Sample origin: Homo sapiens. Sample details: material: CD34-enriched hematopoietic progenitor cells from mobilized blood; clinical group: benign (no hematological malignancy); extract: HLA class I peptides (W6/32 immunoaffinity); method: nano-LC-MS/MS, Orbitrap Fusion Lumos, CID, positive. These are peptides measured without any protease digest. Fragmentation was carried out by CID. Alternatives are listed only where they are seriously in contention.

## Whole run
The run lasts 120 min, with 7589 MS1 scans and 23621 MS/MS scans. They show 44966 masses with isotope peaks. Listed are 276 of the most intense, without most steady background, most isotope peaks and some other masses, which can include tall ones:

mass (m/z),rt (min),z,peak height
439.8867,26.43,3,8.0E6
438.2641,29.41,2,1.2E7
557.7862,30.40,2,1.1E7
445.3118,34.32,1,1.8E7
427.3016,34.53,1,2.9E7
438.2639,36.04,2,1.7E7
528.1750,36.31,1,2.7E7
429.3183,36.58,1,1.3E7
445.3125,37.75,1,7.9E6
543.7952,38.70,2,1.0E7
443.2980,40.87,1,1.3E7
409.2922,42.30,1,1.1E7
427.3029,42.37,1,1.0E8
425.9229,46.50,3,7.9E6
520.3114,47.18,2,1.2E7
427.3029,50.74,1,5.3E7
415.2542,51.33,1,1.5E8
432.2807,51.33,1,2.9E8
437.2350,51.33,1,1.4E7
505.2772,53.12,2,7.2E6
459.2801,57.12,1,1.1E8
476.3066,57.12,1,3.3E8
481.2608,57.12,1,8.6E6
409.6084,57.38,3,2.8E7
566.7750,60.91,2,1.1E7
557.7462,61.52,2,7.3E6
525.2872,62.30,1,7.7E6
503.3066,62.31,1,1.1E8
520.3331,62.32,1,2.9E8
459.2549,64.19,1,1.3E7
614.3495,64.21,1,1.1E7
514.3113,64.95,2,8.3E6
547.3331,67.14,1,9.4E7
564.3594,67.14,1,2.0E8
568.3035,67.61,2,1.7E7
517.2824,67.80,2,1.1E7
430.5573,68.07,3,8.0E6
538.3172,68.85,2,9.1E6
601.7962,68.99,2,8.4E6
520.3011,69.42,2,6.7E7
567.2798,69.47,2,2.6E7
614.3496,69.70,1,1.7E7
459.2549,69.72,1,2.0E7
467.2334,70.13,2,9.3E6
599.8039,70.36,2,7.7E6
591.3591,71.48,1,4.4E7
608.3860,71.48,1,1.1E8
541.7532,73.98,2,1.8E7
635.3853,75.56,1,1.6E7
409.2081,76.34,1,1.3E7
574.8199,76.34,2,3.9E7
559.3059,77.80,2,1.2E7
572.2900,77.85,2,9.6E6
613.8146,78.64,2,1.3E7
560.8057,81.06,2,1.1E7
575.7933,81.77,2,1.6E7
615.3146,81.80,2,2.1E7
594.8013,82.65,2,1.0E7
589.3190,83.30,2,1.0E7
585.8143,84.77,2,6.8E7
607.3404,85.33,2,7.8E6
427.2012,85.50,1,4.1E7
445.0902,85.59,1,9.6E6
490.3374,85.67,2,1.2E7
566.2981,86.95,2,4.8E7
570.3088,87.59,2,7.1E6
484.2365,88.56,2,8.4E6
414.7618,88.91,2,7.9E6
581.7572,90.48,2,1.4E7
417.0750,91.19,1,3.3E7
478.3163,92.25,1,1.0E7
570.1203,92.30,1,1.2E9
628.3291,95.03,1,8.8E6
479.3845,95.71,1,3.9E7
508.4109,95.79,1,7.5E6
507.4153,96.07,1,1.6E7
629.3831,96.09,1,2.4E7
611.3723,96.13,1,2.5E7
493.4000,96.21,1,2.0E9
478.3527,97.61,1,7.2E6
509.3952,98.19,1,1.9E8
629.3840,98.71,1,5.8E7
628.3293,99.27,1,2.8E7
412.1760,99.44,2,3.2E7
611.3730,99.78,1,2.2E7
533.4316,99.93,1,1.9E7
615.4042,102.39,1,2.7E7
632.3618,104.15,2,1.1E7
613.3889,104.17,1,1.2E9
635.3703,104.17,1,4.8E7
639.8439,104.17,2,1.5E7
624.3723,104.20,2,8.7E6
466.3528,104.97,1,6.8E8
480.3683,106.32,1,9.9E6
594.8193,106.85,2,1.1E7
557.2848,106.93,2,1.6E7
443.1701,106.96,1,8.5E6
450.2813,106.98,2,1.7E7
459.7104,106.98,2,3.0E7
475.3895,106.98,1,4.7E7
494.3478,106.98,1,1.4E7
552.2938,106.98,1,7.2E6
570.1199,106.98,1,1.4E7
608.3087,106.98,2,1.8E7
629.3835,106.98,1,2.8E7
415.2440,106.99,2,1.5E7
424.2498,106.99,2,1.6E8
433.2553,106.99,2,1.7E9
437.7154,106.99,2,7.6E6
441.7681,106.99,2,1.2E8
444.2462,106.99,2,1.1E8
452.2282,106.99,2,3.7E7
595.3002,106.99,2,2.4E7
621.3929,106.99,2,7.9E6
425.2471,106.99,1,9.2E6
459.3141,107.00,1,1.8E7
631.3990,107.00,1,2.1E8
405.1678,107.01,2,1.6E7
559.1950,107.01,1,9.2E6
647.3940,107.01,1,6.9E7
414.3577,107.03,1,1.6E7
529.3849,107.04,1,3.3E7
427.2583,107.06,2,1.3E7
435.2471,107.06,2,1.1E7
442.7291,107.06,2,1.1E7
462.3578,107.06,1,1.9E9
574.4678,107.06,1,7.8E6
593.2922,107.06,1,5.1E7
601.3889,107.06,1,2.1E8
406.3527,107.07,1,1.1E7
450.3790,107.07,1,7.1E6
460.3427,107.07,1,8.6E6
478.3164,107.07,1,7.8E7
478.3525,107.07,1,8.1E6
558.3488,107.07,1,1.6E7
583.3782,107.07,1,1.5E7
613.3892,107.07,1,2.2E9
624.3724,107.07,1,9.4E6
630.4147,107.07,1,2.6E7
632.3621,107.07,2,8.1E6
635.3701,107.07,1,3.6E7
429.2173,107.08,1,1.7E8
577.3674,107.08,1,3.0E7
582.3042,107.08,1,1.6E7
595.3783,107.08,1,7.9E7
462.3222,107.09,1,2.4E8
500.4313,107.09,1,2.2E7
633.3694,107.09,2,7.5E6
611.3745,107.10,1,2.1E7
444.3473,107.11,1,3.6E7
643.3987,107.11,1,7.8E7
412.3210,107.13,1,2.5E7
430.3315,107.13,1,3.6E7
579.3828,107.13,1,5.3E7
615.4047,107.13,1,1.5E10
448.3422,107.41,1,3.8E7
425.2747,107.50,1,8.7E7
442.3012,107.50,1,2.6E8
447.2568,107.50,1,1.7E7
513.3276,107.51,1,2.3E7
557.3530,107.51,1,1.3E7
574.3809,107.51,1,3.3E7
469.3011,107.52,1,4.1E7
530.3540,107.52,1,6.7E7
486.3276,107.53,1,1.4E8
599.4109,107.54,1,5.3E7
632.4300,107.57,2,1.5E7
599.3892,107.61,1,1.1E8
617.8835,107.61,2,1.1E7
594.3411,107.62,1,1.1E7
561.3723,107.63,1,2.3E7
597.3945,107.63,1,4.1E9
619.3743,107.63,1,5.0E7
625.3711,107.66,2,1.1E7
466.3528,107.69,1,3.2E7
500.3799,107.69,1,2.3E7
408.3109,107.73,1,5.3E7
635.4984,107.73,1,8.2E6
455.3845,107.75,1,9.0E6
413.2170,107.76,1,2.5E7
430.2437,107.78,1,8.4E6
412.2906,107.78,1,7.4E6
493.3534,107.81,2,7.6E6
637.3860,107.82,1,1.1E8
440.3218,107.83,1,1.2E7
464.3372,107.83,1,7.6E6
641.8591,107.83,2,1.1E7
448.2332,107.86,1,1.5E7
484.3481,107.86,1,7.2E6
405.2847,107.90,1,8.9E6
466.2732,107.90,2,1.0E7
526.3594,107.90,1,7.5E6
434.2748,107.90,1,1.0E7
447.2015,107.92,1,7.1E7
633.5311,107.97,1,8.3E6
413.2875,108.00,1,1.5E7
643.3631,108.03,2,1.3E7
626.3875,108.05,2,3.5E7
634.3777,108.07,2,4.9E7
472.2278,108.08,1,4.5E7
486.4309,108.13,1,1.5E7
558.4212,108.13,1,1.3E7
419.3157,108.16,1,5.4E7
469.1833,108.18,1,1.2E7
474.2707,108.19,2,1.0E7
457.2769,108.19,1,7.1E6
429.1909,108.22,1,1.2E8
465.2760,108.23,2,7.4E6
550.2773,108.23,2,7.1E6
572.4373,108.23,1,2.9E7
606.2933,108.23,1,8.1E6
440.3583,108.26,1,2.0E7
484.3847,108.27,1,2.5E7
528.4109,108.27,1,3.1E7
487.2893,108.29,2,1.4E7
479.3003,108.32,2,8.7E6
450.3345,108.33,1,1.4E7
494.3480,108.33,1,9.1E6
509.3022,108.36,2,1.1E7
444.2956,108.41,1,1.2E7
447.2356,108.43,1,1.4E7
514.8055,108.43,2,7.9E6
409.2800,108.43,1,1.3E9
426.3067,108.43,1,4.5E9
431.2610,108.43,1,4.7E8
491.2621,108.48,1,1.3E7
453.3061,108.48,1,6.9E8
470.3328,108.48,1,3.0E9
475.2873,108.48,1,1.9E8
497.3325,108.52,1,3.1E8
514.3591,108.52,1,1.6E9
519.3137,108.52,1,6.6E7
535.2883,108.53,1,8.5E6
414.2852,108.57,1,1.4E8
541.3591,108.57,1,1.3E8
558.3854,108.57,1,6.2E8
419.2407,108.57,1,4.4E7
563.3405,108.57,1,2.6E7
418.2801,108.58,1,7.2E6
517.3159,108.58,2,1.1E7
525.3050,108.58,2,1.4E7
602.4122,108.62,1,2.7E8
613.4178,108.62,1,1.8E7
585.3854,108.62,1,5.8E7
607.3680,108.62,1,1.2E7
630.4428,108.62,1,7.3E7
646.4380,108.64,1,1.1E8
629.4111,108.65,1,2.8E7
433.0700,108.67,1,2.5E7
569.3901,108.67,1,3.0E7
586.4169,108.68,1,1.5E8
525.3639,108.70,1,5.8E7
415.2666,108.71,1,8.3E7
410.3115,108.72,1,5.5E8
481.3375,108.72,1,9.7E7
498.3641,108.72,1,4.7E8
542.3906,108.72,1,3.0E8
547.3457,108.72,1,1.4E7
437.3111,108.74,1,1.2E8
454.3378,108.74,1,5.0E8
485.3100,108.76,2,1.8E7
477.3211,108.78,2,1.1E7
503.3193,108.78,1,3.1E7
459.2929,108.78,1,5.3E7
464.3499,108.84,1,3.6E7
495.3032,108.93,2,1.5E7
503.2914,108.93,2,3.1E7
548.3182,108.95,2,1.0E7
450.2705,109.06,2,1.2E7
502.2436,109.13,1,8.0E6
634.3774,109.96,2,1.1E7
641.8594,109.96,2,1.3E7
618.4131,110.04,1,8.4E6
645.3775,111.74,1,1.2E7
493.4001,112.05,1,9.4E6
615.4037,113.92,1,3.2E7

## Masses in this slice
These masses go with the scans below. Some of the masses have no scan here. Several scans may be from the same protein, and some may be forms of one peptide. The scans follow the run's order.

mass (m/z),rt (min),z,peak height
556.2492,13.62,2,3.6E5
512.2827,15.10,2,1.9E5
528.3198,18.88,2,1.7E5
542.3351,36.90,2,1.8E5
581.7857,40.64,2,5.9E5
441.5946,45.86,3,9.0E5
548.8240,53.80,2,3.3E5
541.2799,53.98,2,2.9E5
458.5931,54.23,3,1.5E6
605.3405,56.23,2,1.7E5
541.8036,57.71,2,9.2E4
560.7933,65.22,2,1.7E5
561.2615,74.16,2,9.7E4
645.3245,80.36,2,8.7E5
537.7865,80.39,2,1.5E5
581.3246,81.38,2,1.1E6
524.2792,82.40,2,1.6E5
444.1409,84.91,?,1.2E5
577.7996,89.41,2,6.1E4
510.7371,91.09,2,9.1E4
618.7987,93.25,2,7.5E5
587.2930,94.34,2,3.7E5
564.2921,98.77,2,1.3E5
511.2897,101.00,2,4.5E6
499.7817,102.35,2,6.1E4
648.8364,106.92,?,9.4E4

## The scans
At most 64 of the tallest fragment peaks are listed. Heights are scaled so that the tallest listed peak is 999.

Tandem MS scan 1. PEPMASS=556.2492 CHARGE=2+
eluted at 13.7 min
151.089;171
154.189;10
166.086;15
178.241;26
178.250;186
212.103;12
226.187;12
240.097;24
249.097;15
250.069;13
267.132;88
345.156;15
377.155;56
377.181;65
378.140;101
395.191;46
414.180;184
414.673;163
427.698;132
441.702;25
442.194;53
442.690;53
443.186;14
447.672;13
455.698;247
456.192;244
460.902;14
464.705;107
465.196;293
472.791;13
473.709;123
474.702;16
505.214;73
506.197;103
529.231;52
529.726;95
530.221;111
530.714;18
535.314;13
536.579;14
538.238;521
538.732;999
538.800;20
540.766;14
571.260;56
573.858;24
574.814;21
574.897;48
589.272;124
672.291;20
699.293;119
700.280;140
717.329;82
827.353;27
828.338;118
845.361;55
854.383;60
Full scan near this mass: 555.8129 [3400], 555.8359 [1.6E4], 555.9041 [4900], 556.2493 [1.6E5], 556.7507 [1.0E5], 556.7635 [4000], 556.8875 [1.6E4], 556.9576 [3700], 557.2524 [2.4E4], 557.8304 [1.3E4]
ID: QEHQGHQTF [high]
From: E3 ubiquitin-protein ligase TRIM22 (TRIM22, Q8IYM9)
Annotated peaks:
m/z 166.086: y1
m/z 240.097: b2-18
m/z 267.132: y2
m/z 377.155: b3-18
m/z 377.181: y3-18
m/z 378.140: b3-17
m/z 395.191: y3
m/z 414.180: b7-18^2
m/z 414.673: b7-17^2
m/z 427.698: y7^2
m/z 464.705: b8-18^2
m/z 465.196: b8-17^2
m/z 473.709: b8^2
m/z 505.214: b4-18
m/z 506.197: b4-17
m/z 571.260: y5-18
m/z 589.272: y5
m/z 699.293: b6-18
m/z 700.280: b6-17
m/z 717.329: y6
m/z 827.353: b7-18
m/z 828.338: b7-17
m/z 845.361: b7
m/z 854.383: y7

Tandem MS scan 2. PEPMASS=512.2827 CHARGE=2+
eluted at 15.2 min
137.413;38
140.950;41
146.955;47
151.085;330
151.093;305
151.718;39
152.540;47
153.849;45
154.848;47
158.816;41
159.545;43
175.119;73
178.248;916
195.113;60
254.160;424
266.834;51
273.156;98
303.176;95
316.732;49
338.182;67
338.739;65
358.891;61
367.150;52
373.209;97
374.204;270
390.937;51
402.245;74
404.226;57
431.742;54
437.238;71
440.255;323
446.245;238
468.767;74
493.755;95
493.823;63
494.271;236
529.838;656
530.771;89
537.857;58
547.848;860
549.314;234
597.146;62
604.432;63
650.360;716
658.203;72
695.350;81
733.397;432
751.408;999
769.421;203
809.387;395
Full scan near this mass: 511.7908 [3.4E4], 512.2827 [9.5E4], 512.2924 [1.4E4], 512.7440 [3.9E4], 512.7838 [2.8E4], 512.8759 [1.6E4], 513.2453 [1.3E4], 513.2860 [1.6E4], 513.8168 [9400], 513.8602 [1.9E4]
ID: SGKTTFVQR [high]
From: GPN-loop GTPase 1 (GPN1, Q9HCN4)
Annotated peaks:
m/z 175.119: y1
m/z 273.156: b3
m/z 303.176: y2
m/z 374.204: b4
m/z 402.245: y3
m/z 431.742: y7-17^2
m/z 440.255: y7^2
m/z 468.767: y8^2
m/z 549.314: y4
m/z 650.360: y5
m/z 733.397: y6-18
m/z 751.408: y6

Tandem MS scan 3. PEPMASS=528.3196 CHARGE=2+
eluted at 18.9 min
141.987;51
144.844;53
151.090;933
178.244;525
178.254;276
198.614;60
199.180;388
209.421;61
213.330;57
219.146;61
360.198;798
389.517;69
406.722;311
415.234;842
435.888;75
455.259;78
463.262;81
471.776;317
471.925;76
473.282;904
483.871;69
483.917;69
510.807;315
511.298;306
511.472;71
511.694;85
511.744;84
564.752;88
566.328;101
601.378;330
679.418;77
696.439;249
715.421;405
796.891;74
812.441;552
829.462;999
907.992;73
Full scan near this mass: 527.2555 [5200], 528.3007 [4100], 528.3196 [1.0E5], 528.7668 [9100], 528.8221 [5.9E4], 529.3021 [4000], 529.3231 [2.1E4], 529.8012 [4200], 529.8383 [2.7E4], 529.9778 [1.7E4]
ID: LINNKIANR [high]
From: 26S proteasome non-ATPase regulatory subunit 7 (PSMD7, P51665)
Annotated peaks:
m/z 199.180: a2
m/z 360.198: y3
m/z 406.722: y7-17^2
m/z 415.234: y7^2
m/z 455.259: b4
m/z 463.262: y8-17^2
m/z 471.776: y8^2
m/z 473.282: y4
m/z 566.328: b5-17
m/z 601.378: y5
m/z 679.418: b6-17
m/z 696.439: b6
m/z 715.421: y6
m/z 812.441: y7-17
m/z 829.462: y7

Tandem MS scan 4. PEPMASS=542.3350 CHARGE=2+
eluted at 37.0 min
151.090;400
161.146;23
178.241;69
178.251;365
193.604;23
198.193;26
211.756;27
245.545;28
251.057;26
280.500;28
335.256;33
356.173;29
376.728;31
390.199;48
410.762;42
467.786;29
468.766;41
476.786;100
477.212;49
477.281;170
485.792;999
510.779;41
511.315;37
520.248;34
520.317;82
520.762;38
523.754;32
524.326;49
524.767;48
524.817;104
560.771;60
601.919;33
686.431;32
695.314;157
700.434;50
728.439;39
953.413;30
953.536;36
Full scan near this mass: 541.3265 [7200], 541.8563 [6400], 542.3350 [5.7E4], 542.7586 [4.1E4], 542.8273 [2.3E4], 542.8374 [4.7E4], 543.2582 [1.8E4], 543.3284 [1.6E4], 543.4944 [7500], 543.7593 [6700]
ID: unidentified

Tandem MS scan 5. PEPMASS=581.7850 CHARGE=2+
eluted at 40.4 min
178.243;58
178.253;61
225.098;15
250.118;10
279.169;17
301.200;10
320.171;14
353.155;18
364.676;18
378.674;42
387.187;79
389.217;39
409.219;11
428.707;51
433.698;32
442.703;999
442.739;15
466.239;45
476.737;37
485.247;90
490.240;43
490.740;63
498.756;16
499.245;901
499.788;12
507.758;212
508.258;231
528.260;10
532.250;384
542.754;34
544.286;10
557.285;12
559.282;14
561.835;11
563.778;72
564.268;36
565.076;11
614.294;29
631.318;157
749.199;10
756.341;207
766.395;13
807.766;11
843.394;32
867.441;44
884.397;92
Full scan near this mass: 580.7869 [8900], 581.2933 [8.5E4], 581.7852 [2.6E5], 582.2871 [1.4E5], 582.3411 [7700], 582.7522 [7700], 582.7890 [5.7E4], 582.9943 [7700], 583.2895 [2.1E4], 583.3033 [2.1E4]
ID: RYPDSHQLF [high]
From: Ras GTPase-activating protein-binding protein 2 (G3BP2, Q9UN86)
Annotated peaks:
m/z 225.098: internal SH
m/z 279.169: y2
m/z 320.171: b2
m/z 353.155: internal SHQ
m/z 378.674: b6^2
m/z 389.217: y3-18
m/z 433.698: b7-18^2
m/z 442.703: b7^2
m/z 466.239: internal SHQL
m/z 490.240: b8-18^2
m/z 499.245: b8^2
m/z 532.250: b4
m/z 544.286: y4
m/z 614.294: y5-17
m/z 631.318: y5
m/z 756.341: b6
m/z 843.394: y7
m/z 884.397: b7

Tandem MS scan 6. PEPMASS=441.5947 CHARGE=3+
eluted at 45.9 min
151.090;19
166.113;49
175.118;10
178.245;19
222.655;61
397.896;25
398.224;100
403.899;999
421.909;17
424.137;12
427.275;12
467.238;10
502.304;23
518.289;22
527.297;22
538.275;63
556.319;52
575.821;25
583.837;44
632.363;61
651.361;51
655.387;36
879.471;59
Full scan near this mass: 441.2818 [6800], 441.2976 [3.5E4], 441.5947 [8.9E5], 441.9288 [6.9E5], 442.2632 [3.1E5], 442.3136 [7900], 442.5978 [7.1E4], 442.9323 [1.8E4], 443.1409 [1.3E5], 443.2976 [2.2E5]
ID: RYFALVERRL [high]
From: Vacuolar protein sorting-associated protein 51 homolog (VPS51, Q9UID3)
Annotated peaks:
m/z 222.655: y3^2
m/z 427.275: y3-17
m/z 467.238: b3
m/z 502.304: y8^2
m/z 518.289: b8^2
m/z 538.275: b4
m/z 556.319: y4-17
m/z 583.837: y9^2
m/z 651.361: b5
m/z 655.387: y5-17
m/z 879.471: b7

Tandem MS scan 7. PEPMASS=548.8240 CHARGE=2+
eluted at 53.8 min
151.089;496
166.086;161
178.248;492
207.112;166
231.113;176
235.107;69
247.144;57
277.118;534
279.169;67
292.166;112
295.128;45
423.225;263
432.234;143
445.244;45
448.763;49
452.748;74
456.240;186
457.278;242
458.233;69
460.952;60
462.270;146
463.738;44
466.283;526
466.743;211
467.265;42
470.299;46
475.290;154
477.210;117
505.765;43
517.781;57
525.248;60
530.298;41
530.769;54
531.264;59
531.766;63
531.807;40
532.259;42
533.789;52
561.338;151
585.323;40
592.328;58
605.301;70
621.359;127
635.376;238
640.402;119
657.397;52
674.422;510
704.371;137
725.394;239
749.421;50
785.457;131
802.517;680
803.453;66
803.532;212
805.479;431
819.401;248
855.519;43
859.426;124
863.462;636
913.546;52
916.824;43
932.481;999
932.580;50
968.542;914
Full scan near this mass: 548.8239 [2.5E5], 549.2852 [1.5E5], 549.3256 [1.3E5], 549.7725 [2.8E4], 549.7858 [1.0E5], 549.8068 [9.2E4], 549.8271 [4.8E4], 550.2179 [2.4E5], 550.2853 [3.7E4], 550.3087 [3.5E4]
ID: KYGIVLKEF [high]
From: General transcription factor IIF subunit 1 (GTF2F1, P35269)
Annotated peaks:
m/z 166.086: y1
m/z 277.118: y2-18
m/z 292.166: b2
m/z 295.128: y2
m/z 423.225: y3
m/z 445.244: b4-17
m/z 457.278: b8-18^2
m/z 462.270: b4
m/z 466.283: b8^2
m/z 470.299: internal VLKE
m/z 561.338: b5
m/z 635.376: y5
m/z 657.397: b6-17
m/z 674.422: b6
m/z 802.517: b7
m/z 805.479: y7
m/z 913.546: b8-18
m/z 968.542: y8

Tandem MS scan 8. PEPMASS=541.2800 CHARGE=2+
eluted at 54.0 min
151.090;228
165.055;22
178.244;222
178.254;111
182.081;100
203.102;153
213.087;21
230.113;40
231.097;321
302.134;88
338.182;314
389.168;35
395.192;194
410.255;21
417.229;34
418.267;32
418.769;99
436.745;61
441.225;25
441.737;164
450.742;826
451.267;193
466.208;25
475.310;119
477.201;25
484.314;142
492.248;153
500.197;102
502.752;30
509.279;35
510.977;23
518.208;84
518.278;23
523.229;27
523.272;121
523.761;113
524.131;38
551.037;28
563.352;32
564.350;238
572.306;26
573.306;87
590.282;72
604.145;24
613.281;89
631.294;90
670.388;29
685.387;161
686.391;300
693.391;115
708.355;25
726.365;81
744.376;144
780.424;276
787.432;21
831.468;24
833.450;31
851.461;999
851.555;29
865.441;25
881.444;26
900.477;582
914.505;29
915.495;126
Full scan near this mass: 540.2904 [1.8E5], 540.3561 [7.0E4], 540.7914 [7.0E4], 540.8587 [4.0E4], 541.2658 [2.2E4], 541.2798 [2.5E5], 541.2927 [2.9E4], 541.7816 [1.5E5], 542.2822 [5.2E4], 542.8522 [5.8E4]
ID: TEASELLRY [high]
From: Protein unc-13 homolog D (UNC13D, Q70J99)
Annotated peaks:
m/z 182.081: y1
m/z 203.102: a2
m/z 213.087: b2-18
m/z 231.097: b2
m/z 302.134: b3
m/z 338.182: y2
m/z 389.168: b4
m/z 417.229: y7-18^2
m/z 441.737: b8-18^2
m/z 450.742: b8^2
m/z 451.267: y3
m/z 500.197: b5-18
m/z 518.208: b5
m/z 564.350: y4
m/z 613.281: b6-18
m/z 631.294: b6
m/z 693.391: y5
m/z 726.365: b7-18
m/z 744.376: b7
m/z 780.424: y6
m/z 833.450: y7-18
m/z 851.461: y7
m/z 900.477: b8

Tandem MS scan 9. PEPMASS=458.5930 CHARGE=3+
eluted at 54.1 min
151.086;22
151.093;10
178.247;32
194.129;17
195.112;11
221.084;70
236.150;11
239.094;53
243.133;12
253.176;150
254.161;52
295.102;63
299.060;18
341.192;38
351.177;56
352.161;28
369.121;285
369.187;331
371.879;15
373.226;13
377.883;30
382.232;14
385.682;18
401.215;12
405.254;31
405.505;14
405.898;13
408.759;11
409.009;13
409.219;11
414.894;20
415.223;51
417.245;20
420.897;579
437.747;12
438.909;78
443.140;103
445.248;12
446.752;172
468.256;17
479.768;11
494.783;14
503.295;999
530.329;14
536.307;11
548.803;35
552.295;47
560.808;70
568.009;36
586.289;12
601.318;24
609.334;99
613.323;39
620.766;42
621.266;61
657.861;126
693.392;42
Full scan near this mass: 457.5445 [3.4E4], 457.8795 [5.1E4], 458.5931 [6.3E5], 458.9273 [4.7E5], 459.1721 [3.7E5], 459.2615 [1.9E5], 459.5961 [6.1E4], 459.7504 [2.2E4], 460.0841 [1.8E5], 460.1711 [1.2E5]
ID: RPDVGRYLREL [high]
From: Conserved oligomeric Golgi complex subunit 8 (COG8, Q96MW5)
Annotated peaks:
m/z 236.150: b2-18
m/z 243.133: y2-18
m/z 254.161: b2
m/z 341.192: b6^2
m/z 351.177: b3-18
m/z 352.161: b3-17
m/z 369.187: b3
m/z 417.245: y3
m/z 445.248: y7-17^2
m/z 468.256: b4
m/z 494.783: y8-17^2
m/z 503.295: y8^2
m/z 530.329: y4
m/z 548.803: b9-17^2
m/z 552.295: y9-17^2
m/z 560.808: y9^2
m/z 609.334: y10^2
m/z 613.323: b10-17^2
m/z 693.392: y5

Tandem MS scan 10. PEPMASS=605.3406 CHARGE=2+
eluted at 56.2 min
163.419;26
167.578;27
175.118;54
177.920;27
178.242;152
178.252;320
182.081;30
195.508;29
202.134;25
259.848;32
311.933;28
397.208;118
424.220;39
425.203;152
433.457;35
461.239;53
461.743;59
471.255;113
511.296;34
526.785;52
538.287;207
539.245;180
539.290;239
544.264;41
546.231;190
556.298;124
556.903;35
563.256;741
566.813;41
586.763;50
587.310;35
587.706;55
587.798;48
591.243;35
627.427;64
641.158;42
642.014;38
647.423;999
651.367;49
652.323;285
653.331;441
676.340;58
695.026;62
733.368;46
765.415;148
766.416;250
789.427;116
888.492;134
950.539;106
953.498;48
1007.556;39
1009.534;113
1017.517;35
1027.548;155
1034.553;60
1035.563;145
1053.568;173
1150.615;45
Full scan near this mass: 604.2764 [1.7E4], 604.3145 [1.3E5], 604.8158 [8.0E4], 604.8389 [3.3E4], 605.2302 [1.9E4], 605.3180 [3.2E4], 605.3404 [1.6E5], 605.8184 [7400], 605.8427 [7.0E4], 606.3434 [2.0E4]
ID: RYQDILVFR [high]
From: Spermidine synthase (SRM, P19623)
Annotated peaks:
m/z 175.118: y1
m/z 546.231: b4-17
m/z 563.256: b4
m/z 647.423: y5
m/z 676.340: b5
m/z 789.427: b6
m/z 888.492: b7
m/z 1035.563: b8
m/z 1053.568: y8
Probably co-isolated: EEALILDNKY, 2+, precursor 604.31. Ions: y1 182.081, y3 424.220, y4 539.245, b5 556.298, y6 765.415

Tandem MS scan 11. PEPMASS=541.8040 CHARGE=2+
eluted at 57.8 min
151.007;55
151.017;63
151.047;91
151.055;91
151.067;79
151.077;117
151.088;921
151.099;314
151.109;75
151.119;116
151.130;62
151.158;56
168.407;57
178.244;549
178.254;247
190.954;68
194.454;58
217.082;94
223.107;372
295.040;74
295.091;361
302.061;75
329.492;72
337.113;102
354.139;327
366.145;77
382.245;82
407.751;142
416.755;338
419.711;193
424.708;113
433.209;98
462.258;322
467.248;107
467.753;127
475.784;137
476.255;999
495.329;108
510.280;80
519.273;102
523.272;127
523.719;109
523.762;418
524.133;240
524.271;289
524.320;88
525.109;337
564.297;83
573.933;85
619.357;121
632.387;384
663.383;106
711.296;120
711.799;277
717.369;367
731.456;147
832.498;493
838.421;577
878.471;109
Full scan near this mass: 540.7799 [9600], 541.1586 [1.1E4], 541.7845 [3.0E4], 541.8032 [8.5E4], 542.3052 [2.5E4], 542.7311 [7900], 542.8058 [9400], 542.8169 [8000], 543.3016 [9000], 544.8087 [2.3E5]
ID: SYTVHLHLL [high]
From: Protein unc-13 homolog D (UNC13D, Q70J99)
Annotated peaks:
m/z 223.107: a2
m/z 382.245: y3
m/z 407.751: y7-18^2
m/z 416.755: y7^2
m/z 419.711: b7^2
m/z 433.209: b4-18
m/z 467.248: b8-18^2
m/z 467.753: b8-18^2+i
m/z 476.255: b8^2
m/z 495.329: y4
m/z 632.387: y5
m/z 731.456: y6
m/z 832.498: y7
m/z 838.421: b7

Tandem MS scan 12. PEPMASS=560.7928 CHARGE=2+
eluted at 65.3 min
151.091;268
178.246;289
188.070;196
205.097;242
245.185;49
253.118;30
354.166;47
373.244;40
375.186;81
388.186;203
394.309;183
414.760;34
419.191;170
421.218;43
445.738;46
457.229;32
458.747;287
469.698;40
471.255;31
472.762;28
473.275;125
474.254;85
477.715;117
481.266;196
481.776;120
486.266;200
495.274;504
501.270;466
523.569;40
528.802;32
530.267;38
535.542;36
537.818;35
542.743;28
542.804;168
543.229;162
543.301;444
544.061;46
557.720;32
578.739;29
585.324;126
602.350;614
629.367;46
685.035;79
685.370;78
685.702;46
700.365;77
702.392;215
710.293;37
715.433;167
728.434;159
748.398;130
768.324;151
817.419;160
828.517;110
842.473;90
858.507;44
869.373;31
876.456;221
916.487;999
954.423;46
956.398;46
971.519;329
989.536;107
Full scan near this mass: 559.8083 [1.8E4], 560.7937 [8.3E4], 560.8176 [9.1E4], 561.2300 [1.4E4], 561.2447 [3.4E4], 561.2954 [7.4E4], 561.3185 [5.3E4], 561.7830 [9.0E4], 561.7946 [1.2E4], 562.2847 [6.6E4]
ID: RYTPAIDVW [high]
From: Cyclin-dependent kinase 13 (CDK13, Q14004) (or a close relative)
Annotated peaks:
m/z 205.097: y1
m/z 419.191: y3
m/z 421.218: b3
m/z 458.747: b8^2
m/z 685.370: b6-17
m/z 700.365: y6
m/z 702.392: b6
m/z 817.419: b7
m/z 916.487: b8
Probably co-isolated: EYLIKVNEI, 2+, precursor 560.82. Ions: y3 375.186, y4 474.254, y5 602.350, y6 715.433, y7 828.517

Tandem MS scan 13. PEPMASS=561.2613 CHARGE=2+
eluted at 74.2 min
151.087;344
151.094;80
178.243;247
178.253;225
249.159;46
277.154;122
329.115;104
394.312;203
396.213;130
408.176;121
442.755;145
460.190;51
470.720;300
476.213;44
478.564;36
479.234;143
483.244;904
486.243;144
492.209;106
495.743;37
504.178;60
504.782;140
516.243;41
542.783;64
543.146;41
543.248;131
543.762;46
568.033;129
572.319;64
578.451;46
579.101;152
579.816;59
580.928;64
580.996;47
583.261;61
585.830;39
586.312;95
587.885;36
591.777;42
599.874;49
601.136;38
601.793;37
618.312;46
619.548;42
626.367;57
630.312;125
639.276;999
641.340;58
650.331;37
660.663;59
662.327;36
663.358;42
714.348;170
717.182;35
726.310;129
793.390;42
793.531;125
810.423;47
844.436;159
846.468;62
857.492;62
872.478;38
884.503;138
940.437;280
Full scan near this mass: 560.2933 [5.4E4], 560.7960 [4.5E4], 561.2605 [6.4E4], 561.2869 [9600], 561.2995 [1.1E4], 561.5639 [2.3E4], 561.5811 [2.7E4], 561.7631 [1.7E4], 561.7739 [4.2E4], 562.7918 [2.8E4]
ID: AEQYFSTLY [high]
From: Rho-associated protein kinase 1 (ROCK1, Q13464) (or a close relative)
Annotated peaks:
m/z 277.154: y2-18
m/z 396.213: y3
m/z 483.244: y4
m/z 492.209: b4
m/z 630.312: y5
m/z 639.276: b5
m/z 726.310: b6
m/z 940.437: b8

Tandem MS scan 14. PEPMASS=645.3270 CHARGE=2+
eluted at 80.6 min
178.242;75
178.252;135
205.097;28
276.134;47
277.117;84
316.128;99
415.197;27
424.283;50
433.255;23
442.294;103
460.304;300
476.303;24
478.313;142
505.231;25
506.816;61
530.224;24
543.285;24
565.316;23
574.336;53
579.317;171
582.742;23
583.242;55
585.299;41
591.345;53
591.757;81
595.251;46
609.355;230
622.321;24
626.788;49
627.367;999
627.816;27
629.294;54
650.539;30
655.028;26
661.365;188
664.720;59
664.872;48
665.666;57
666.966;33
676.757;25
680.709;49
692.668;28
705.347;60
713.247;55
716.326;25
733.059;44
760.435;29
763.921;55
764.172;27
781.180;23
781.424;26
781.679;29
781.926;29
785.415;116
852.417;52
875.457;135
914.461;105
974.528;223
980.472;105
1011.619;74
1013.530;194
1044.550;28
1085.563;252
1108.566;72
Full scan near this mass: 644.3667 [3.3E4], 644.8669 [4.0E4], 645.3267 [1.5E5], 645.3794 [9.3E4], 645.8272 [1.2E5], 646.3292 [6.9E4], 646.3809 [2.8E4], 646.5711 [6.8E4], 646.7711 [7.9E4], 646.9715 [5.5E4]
ID: WEVDVSGKIAW [high]
From: E3 ubiquitin-protein ligase TRIM22 (TRIM22, Q8IYM9)
Annotated peaks:
m/z 205.097: y1
m/z 276.134: y2
m/z 316.128: b2
m/z 415.197: b3
m/z 530.224: b4
m/z 543.285: b10^2
m/z 574.336: y5
m/z 629.294: b5
m/z 661.365: y6
m/z 716.326: b6
m/z 760.435: y7
m/z 875.457: y8
m/z 974.528: y9
m/z 1085.563: b10
Probably co-isolated: FEVESLFQKY, 2+, precursor 645.32. Ions: b2 277.117, b4 505.231, y4 585.299, b6 705.347, y6 785.415, b7 852.417, y7 914.461, b8 980.472, y8 1013.530, b9 1108.566

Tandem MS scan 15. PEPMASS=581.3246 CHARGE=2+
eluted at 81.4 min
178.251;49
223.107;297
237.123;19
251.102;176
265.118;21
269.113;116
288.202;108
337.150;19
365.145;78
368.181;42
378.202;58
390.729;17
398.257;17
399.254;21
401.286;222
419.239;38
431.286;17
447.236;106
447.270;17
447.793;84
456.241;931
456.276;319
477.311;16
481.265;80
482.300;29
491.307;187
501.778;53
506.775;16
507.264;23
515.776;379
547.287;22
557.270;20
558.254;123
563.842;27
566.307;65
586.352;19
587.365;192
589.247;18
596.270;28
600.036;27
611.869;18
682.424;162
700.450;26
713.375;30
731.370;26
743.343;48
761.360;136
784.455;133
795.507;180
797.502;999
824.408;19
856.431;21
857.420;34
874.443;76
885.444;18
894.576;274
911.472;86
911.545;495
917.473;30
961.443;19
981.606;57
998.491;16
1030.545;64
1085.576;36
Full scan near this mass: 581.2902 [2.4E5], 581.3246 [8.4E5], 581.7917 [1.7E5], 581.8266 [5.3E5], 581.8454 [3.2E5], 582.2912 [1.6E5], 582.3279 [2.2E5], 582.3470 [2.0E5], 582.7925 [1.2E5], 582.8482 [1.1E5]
ID: SYNPLWLRI [high]
From: Abnormal spindle-like microcephaly-associated protein (ASPM, Q8IZT6)
Annotated peaks:
m/z 223.107: a2
m/z 251.102: b2
m/z 288.202: y2
m/z 337.150: a3
m/z 365.145: b3
m/z 399.254: y6^2
m/z 401.286: y3
m/z 456.276: y7^2
m/z 506.775: b8-18^2
m/z 507.264: b8-17^2
m/z 515.776: b8^2
m/z 557.270: b5-18
m/z 558.254: b5-17
m/z 587.365: y4
m/z 700.450: y5
m/z 743.343: b6-18
m/z 761.360: b6
m/z 797.502: y6
m/z 856.431: b7-18
m/z 857.420: b7-17
m/z 874.443: b7
m/z 911.545: y7
m/z 1030.545: b8
Probably co-isolated: REILGIIVSY, 2+, precursor 581.85. Ions: y2 269.113, y3 368.181, y4 481.265, b6 682.424, b7 795.507, b8 894.576, b9 981.606

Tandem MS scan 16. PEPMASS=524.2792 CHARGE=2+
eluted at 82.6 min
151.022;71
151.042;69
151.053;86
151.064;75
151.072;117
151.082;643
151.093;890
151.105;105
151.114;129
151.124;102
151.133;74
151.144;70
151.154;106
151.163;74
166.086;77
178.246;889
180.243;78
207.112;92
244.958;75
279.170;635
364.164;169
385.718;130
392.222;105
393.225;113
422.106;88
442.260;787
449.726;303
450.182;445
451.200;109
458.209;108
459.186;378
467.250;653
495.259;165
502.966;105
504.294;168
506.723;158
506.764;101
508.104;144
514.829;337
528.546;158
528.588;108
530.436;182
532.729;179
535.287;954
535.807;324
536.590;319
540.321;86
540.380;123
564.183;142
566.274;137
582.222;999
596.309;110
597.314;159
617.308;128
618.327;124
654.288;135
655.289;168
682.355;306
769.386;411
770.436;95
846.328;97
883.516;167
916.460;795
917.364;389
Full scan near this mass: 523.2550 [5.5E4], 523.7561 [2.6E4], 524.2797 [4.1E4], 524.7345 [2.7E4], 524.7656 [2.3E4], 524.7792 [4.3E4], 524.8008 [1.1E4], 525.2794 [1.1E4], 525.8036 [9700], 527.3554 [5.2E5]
ID: KYSGVFSFL [high]
From: Gamma-tubulin complex component 6 (TUBGCP6, Q96RT7)
Annotated peaks:
m/z 279.170: y2
m/z 449.726: b8-18^2
m/z 495.259: y4-18
m/z 535.287: b5
m/z 682.355: b6
m/z 769.386: b7
m/z 916.460: b8

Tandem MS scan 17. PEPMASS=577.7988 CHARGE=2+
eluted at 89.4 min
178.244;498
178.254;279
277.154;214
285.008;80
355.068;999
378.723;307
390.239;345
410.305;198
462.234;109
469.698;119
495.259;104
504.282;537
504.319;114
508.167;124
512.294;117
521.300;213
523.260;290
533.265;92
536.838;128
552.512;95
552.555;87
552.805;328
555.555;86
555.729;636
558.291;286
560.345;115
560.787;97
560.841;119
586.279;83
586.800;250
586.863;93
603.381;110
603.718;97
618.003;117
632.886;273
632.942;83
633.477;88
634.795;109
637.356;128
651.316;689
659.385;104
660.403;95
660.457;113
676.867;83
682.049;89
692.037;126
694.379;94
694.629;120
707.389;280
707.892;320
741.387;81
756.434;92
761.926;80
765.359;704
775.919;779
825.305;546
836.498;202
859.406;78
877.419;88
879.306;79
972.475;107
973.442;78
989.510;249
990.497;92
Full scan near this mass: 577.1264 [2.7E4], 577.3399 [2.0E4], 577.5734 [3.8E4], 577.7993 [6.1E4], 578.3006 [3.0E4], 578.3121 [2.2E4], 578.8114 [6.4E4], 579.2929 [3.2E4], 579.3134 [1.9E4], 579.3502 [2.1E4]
ID: IYLNAGPM(ox)LF [high]
From: Cyclin-dependent kinase 13 (CDK13, Q14004)
Annotated peaks:
m/z 277.154: b2
m/z 390.239: b3
m/z 462.234: internal YLNA
m/z 504.282: b4
m/z 523.260: y4
m/z 558.291: b5-17
m/z 651.316: y6
m/z 765.359: y7
m/z 859.406: b8-17
m/z 989.510: b9

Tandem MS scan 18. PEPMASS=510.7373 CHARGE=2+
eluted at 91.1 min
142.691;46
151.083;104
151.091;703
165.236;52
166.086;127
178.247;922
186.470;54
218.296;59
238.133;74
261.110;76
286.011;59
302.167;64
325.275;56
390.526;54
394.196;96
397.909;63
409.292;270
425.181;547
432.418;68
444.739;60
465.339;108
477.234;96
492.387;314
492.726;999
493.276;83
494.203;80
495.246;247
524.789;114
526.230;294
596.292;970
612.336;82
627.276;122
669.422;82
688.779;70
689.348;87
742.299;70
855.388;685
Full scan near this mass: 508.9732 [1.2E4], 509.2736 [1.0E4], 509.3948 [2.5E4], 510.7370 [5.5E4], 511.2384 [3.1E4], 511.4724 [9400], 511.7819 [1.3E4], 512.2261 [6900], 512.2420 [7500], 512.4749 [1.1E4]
ID: GYGFTTDLF [high]
From: Heterogeneous nuclear ribonucleoprotein F (HNRNPF, P52597)
Annotated peaks:
m/z 166.086: y1
m/z 394.196: y3
m/z 425.181: b4
m/z 477.234: y4-18
m/z 495.246: y4
m/z 526.230: b5
m/z 596.292: y5
m/z 627.276: b6
m/z 742.299: b7
m/z 855.388: b8

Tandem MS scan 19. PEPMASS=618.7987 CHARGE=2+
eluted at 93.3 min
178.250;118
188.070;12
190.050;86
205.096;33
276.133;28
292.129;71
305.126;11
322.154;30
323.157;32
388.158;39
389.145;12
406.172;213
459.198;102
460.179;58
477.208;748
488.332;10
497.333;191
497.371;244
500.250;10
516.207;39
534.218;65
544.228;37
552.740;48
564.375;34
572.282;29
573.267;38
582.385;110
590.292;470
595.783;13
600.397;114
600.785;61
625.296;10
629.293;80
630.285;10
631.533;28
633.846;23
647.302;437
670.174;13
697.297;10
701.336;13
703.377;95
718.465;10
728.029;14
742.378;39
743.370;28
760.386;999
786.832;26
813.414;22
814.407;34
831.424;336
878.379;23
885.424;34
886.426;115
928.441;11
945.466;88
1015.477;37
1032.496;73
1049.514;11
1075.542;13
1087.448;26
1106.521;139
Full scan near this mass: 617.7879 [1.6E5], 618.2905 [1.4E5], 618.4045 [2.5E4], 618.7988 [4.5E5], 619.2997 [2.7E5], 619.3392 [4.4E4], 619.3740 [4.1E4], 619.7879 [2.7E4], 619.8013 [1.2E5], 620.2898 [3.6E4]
ID: EEFQILANSW [high]
From: Dolichyl-diphosphooligosaccharide--protein glycosyltransferase subunit MAGT1 (MAGT1, Q9H0U3)
Annotated peaks:
m/z 205.096: y1
m/z 276.133: internal FQ
m/z 292.129: y2
m/z 388.158: y3-18
m/z 389.145: y3-17
m/z 406.172: y3
m/z 459.198: y4-18
m/z 460.179: y4-17
m/z 477.208: y4
m/z 516.207: b4-18
m/z 534.218: b4
m/z 572.282: y5-18
m/z 573.267: y5-17
m/z 590.292: y5
m/z 629.293: b5-18
m/z 647.302: b5
m/z 703.377: y6
m/z 742.378: b6-18
m/z 760.386: b6
m/z 813.414: b7-18
m/z 831.424: b7
m/z 928.441: b8-17
m/z 945.466: b8
m/z 1015.477: b9-17
m/z 1032.496: b9

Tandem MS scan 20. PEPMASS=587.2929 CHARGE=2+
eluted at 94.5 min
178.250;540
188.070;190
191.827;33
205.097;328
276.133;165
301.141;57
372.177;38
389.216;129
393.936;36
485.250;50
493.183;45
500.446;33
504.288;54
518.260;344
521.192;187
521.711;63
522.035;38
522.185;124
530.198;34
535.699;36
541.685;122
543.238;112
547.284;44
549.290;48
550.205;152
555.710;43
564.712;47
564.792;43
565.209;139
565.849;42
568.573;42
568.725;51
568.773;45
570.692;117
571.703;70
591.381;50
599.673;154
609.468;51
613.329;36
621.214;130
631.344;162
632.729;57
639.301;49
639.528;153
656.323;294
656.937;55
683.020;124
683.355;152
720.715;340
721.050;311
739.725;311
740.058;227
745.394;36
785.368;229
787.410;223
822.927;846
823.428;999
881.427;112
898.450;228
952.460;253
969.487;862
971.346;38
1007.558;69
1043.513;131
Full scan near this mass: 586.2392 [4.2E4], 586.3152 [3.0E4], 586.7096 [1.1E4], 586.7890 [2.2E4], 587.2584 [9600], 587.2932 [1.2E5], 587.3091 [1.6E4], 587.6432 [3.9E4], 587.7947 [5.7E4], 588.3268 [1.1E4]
ID: EEIGNLELAW [high]
From: Nuclear autoantigenic sperm protein (NASP, P49321)
Annotated peaks:
m/z 205.097: y1
m/z 276.133: y2
m/z 372.177: b3
m/z 389.216: y3
m/z 518.260: y4
m/z 543.238: b5
m/z 613.329: y5-18
m/z 631.344: y5
m/z 639.301: b6-17
m/z 656.323: b6
m/z 745.394: y6
m/z 785.368: b7
m/z 881.427: b8-17
m/z 898.450: b8
m/z 952.460: b9-17
m/z 969.487: b9

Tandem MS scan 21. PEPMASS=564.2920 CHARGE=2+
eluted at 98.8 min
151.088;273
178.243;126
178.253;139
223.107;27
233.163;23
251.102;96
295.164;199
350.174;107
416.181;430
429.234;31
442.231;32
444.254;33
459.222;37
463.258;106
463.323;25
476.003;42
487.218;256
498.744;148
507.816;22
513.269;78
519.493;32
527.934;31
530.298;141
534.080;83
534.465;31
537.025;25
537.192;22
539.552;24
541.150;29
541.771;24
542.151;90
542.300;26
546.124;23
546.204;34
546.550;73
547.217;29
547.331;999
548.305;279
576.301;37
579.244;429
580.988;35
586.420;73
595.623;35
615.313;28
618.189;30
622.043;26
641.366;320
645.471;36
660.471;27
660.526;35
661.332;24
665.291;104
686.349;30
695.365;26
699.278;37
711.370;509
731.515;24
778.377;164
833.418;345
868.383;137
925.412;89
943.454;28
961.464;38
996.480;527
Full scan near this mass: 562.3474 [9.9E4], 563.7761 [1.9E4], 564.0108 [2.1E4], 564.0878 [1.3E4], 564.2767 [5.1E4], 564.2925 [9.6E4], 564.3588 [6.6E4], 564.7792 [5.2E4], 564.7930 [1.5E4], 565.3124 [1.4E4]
ID: (pyro)-QEFVKAFYL [high]
From: 26S proteasome non-ATPase regulatory subunit 7 (PSMD7, P51665)
Annotated peaks:
m/z 295.164: y2
m/z 442.231: y3
m/z 444.254: y7^2
m/z 459.222: a4
m/z 487.218: b4
m/z 498.744: b8^2
m/z 513.269: y4
m/z 615.313: b5
m/z 641.366: y5
m/z 686.349: b6
m/z 833.418: b7
m/z 996.480: b8
Probably co-isolated: AYISLYSYF, 2+, precursor 563.78. Ions: y3 416.181, b5 548.305, y4 579.244, b6 711.370, b8 961.464

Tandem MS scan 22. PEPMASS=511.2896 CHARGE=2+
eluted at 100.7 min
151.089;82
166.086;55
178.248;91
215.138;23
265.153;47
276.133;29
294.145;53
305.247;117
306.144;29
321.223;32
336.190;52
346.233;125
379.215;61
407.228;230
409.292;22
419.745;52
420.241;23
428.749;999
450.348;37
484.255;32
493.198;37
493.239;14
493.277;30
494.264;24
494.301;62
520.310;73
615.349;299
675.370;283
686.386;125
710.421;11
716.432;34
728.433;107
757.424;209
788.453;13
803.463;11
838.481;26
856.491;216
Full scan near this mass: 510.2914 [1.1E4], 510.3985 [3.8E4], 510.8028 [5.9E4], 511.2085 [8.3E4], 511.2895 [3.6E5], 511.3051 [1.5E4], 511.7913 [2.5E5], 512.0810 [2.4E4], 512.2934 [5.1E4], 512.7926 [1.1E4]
ID: AFSPVLLQF [high]
From: Lysine-specific demethylase 6B (KDM6B, O15054)
Annotated peaks:
m/z 166.086: y1
m/z 276.133: y2-18
m/z 294.145: y2
m/z 306.144: b3
m/z 407.228: y3
m/z 484.255: b5-18
m/z 520.310: y4
m/z 615.349: b6
m/z 710.421: b7-18
m/z 716.432: y6
m/z 728.433: b7
m/z 803.463: y7
m/z 838.481: b8-18
m/z 856.491: b8

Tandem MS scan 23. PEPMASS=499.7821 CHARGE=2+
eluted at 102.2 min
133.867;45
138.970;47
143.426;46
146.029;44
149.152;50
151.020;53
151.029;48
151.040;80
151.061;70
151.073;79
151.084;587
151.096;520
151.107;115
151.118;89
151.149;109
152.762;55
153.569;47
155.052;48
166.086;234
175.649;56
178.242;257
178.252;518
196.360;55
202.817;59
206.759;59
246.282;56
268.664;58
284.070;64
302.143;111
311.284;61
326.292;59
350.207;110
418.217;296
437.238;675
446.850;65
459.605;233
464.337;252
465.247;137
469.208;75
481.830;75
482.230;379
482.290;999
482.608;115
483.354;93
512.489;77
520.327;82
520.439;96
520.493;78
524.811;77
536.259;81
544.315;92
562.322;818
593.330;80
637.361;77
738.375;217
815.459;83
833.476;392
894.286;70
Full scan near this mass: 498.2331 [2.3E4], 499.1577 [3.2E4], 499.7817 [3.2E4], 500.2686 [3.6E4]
ID: TFITVSALF [fairly high]
From: Zinc finger X-linked protein ZXDA (ZXDA, P98168) (or a close relative)
Annotated peaks:
m/z 166.086: y1
m/z 350.207: y3
m/z 437.238: y4
m/z 544.315: b5-18
m/z 562.322: b5
m/z 815.459: b8-18
m/z 833.476: b8

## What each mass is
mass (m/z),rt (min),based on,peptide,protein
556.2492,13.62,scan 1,QEHQGHQTF,TRIM22
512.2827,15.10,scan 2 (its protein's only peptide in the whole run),SGKTTFVQR,GPN1 (rests on one peptide)
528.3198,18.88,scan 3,LINNKIANR,PSMD7
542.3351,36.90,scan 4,unknown,-
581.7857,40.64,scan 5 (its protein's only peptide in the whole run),RYPDSHQLF,G3BP2 (rests on one peptide)
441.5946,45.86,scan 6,RYFALVERRL,VPS51
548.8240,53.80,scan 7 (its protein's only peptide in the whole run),KYGIVLKEF,GTF2F1 (rests on one peptide)
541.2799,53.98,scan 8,TEASELLRY,UNC13D
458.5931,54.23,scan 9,RPDVGRYLREL,COG8
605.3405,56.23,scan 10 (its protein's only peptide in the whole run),RYQDILVFR,SRM (rests on one peptide)
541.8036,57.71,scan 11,SYTVHLHLL,UNC13D
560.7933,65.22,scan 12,RYTPAIDVW,CDK13 (or a close relative)
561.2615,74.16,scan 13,AEQYFSTLY,ROCK1 (or a close relative)
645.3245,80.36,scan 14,WEVDVSGKIAW,TRIM22
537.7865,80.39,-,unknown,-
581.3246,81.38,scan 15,SYNPLWLRI,ASPM
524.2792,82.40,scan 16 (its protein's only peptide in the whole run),KYSGVFSFL,TUBGCP6 (rests on one peptide)
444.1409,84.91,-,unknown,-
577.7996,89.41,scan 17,IYLNAGPM(ox)LF,CDK13
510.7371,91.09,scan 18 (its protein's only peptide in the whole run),GYGFTTDLF,HNRNPF (rests on one peptide)
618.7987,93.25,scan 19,EEFQILANSW,MAGT1
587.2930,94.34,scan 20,EEIGNLELAW,NASP
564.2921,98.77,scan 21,(pyro)-QEFVKAFYL,PSMD7
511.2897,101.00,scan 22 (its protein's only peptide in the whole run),AFSPVLLQF,KDM6B (rests on one peptide)
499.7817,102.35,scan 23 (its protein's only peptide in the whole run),TFITVSALF,ZXDA (or a close relative) (rests on one peptide)
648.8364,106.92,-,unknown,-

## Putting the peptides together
- Scans 1 and 14: 2 peptides of E3 ubiquitin-protein ligase TRIM22 (TRIM22, Q8IYM9). These scans cover residues 123-131 and 357-367 of its 498 residues.
- Scans 3 and 21: 2 peptides of 26S proteasome non-ATPase regulatory subunit 7 (PSMD7, P51665). These scans cover residues 243-251 and 275-283 of its 324 residues.
- Scans 8 and 11: 2 peptides of Protein unc-13 homolog D (UNC13D, Q70J99). These scans cover residues 76-84 and 297-305 of its 1090 residues.
- Scans 12 and 17: 2 peptides of Cyclin-dependent kinase 13 (CDK13, Q14004). These scans cover residues 890-898 and 1410-1419 of its 1512 residues. 1 of the peptides could also come from a close relative.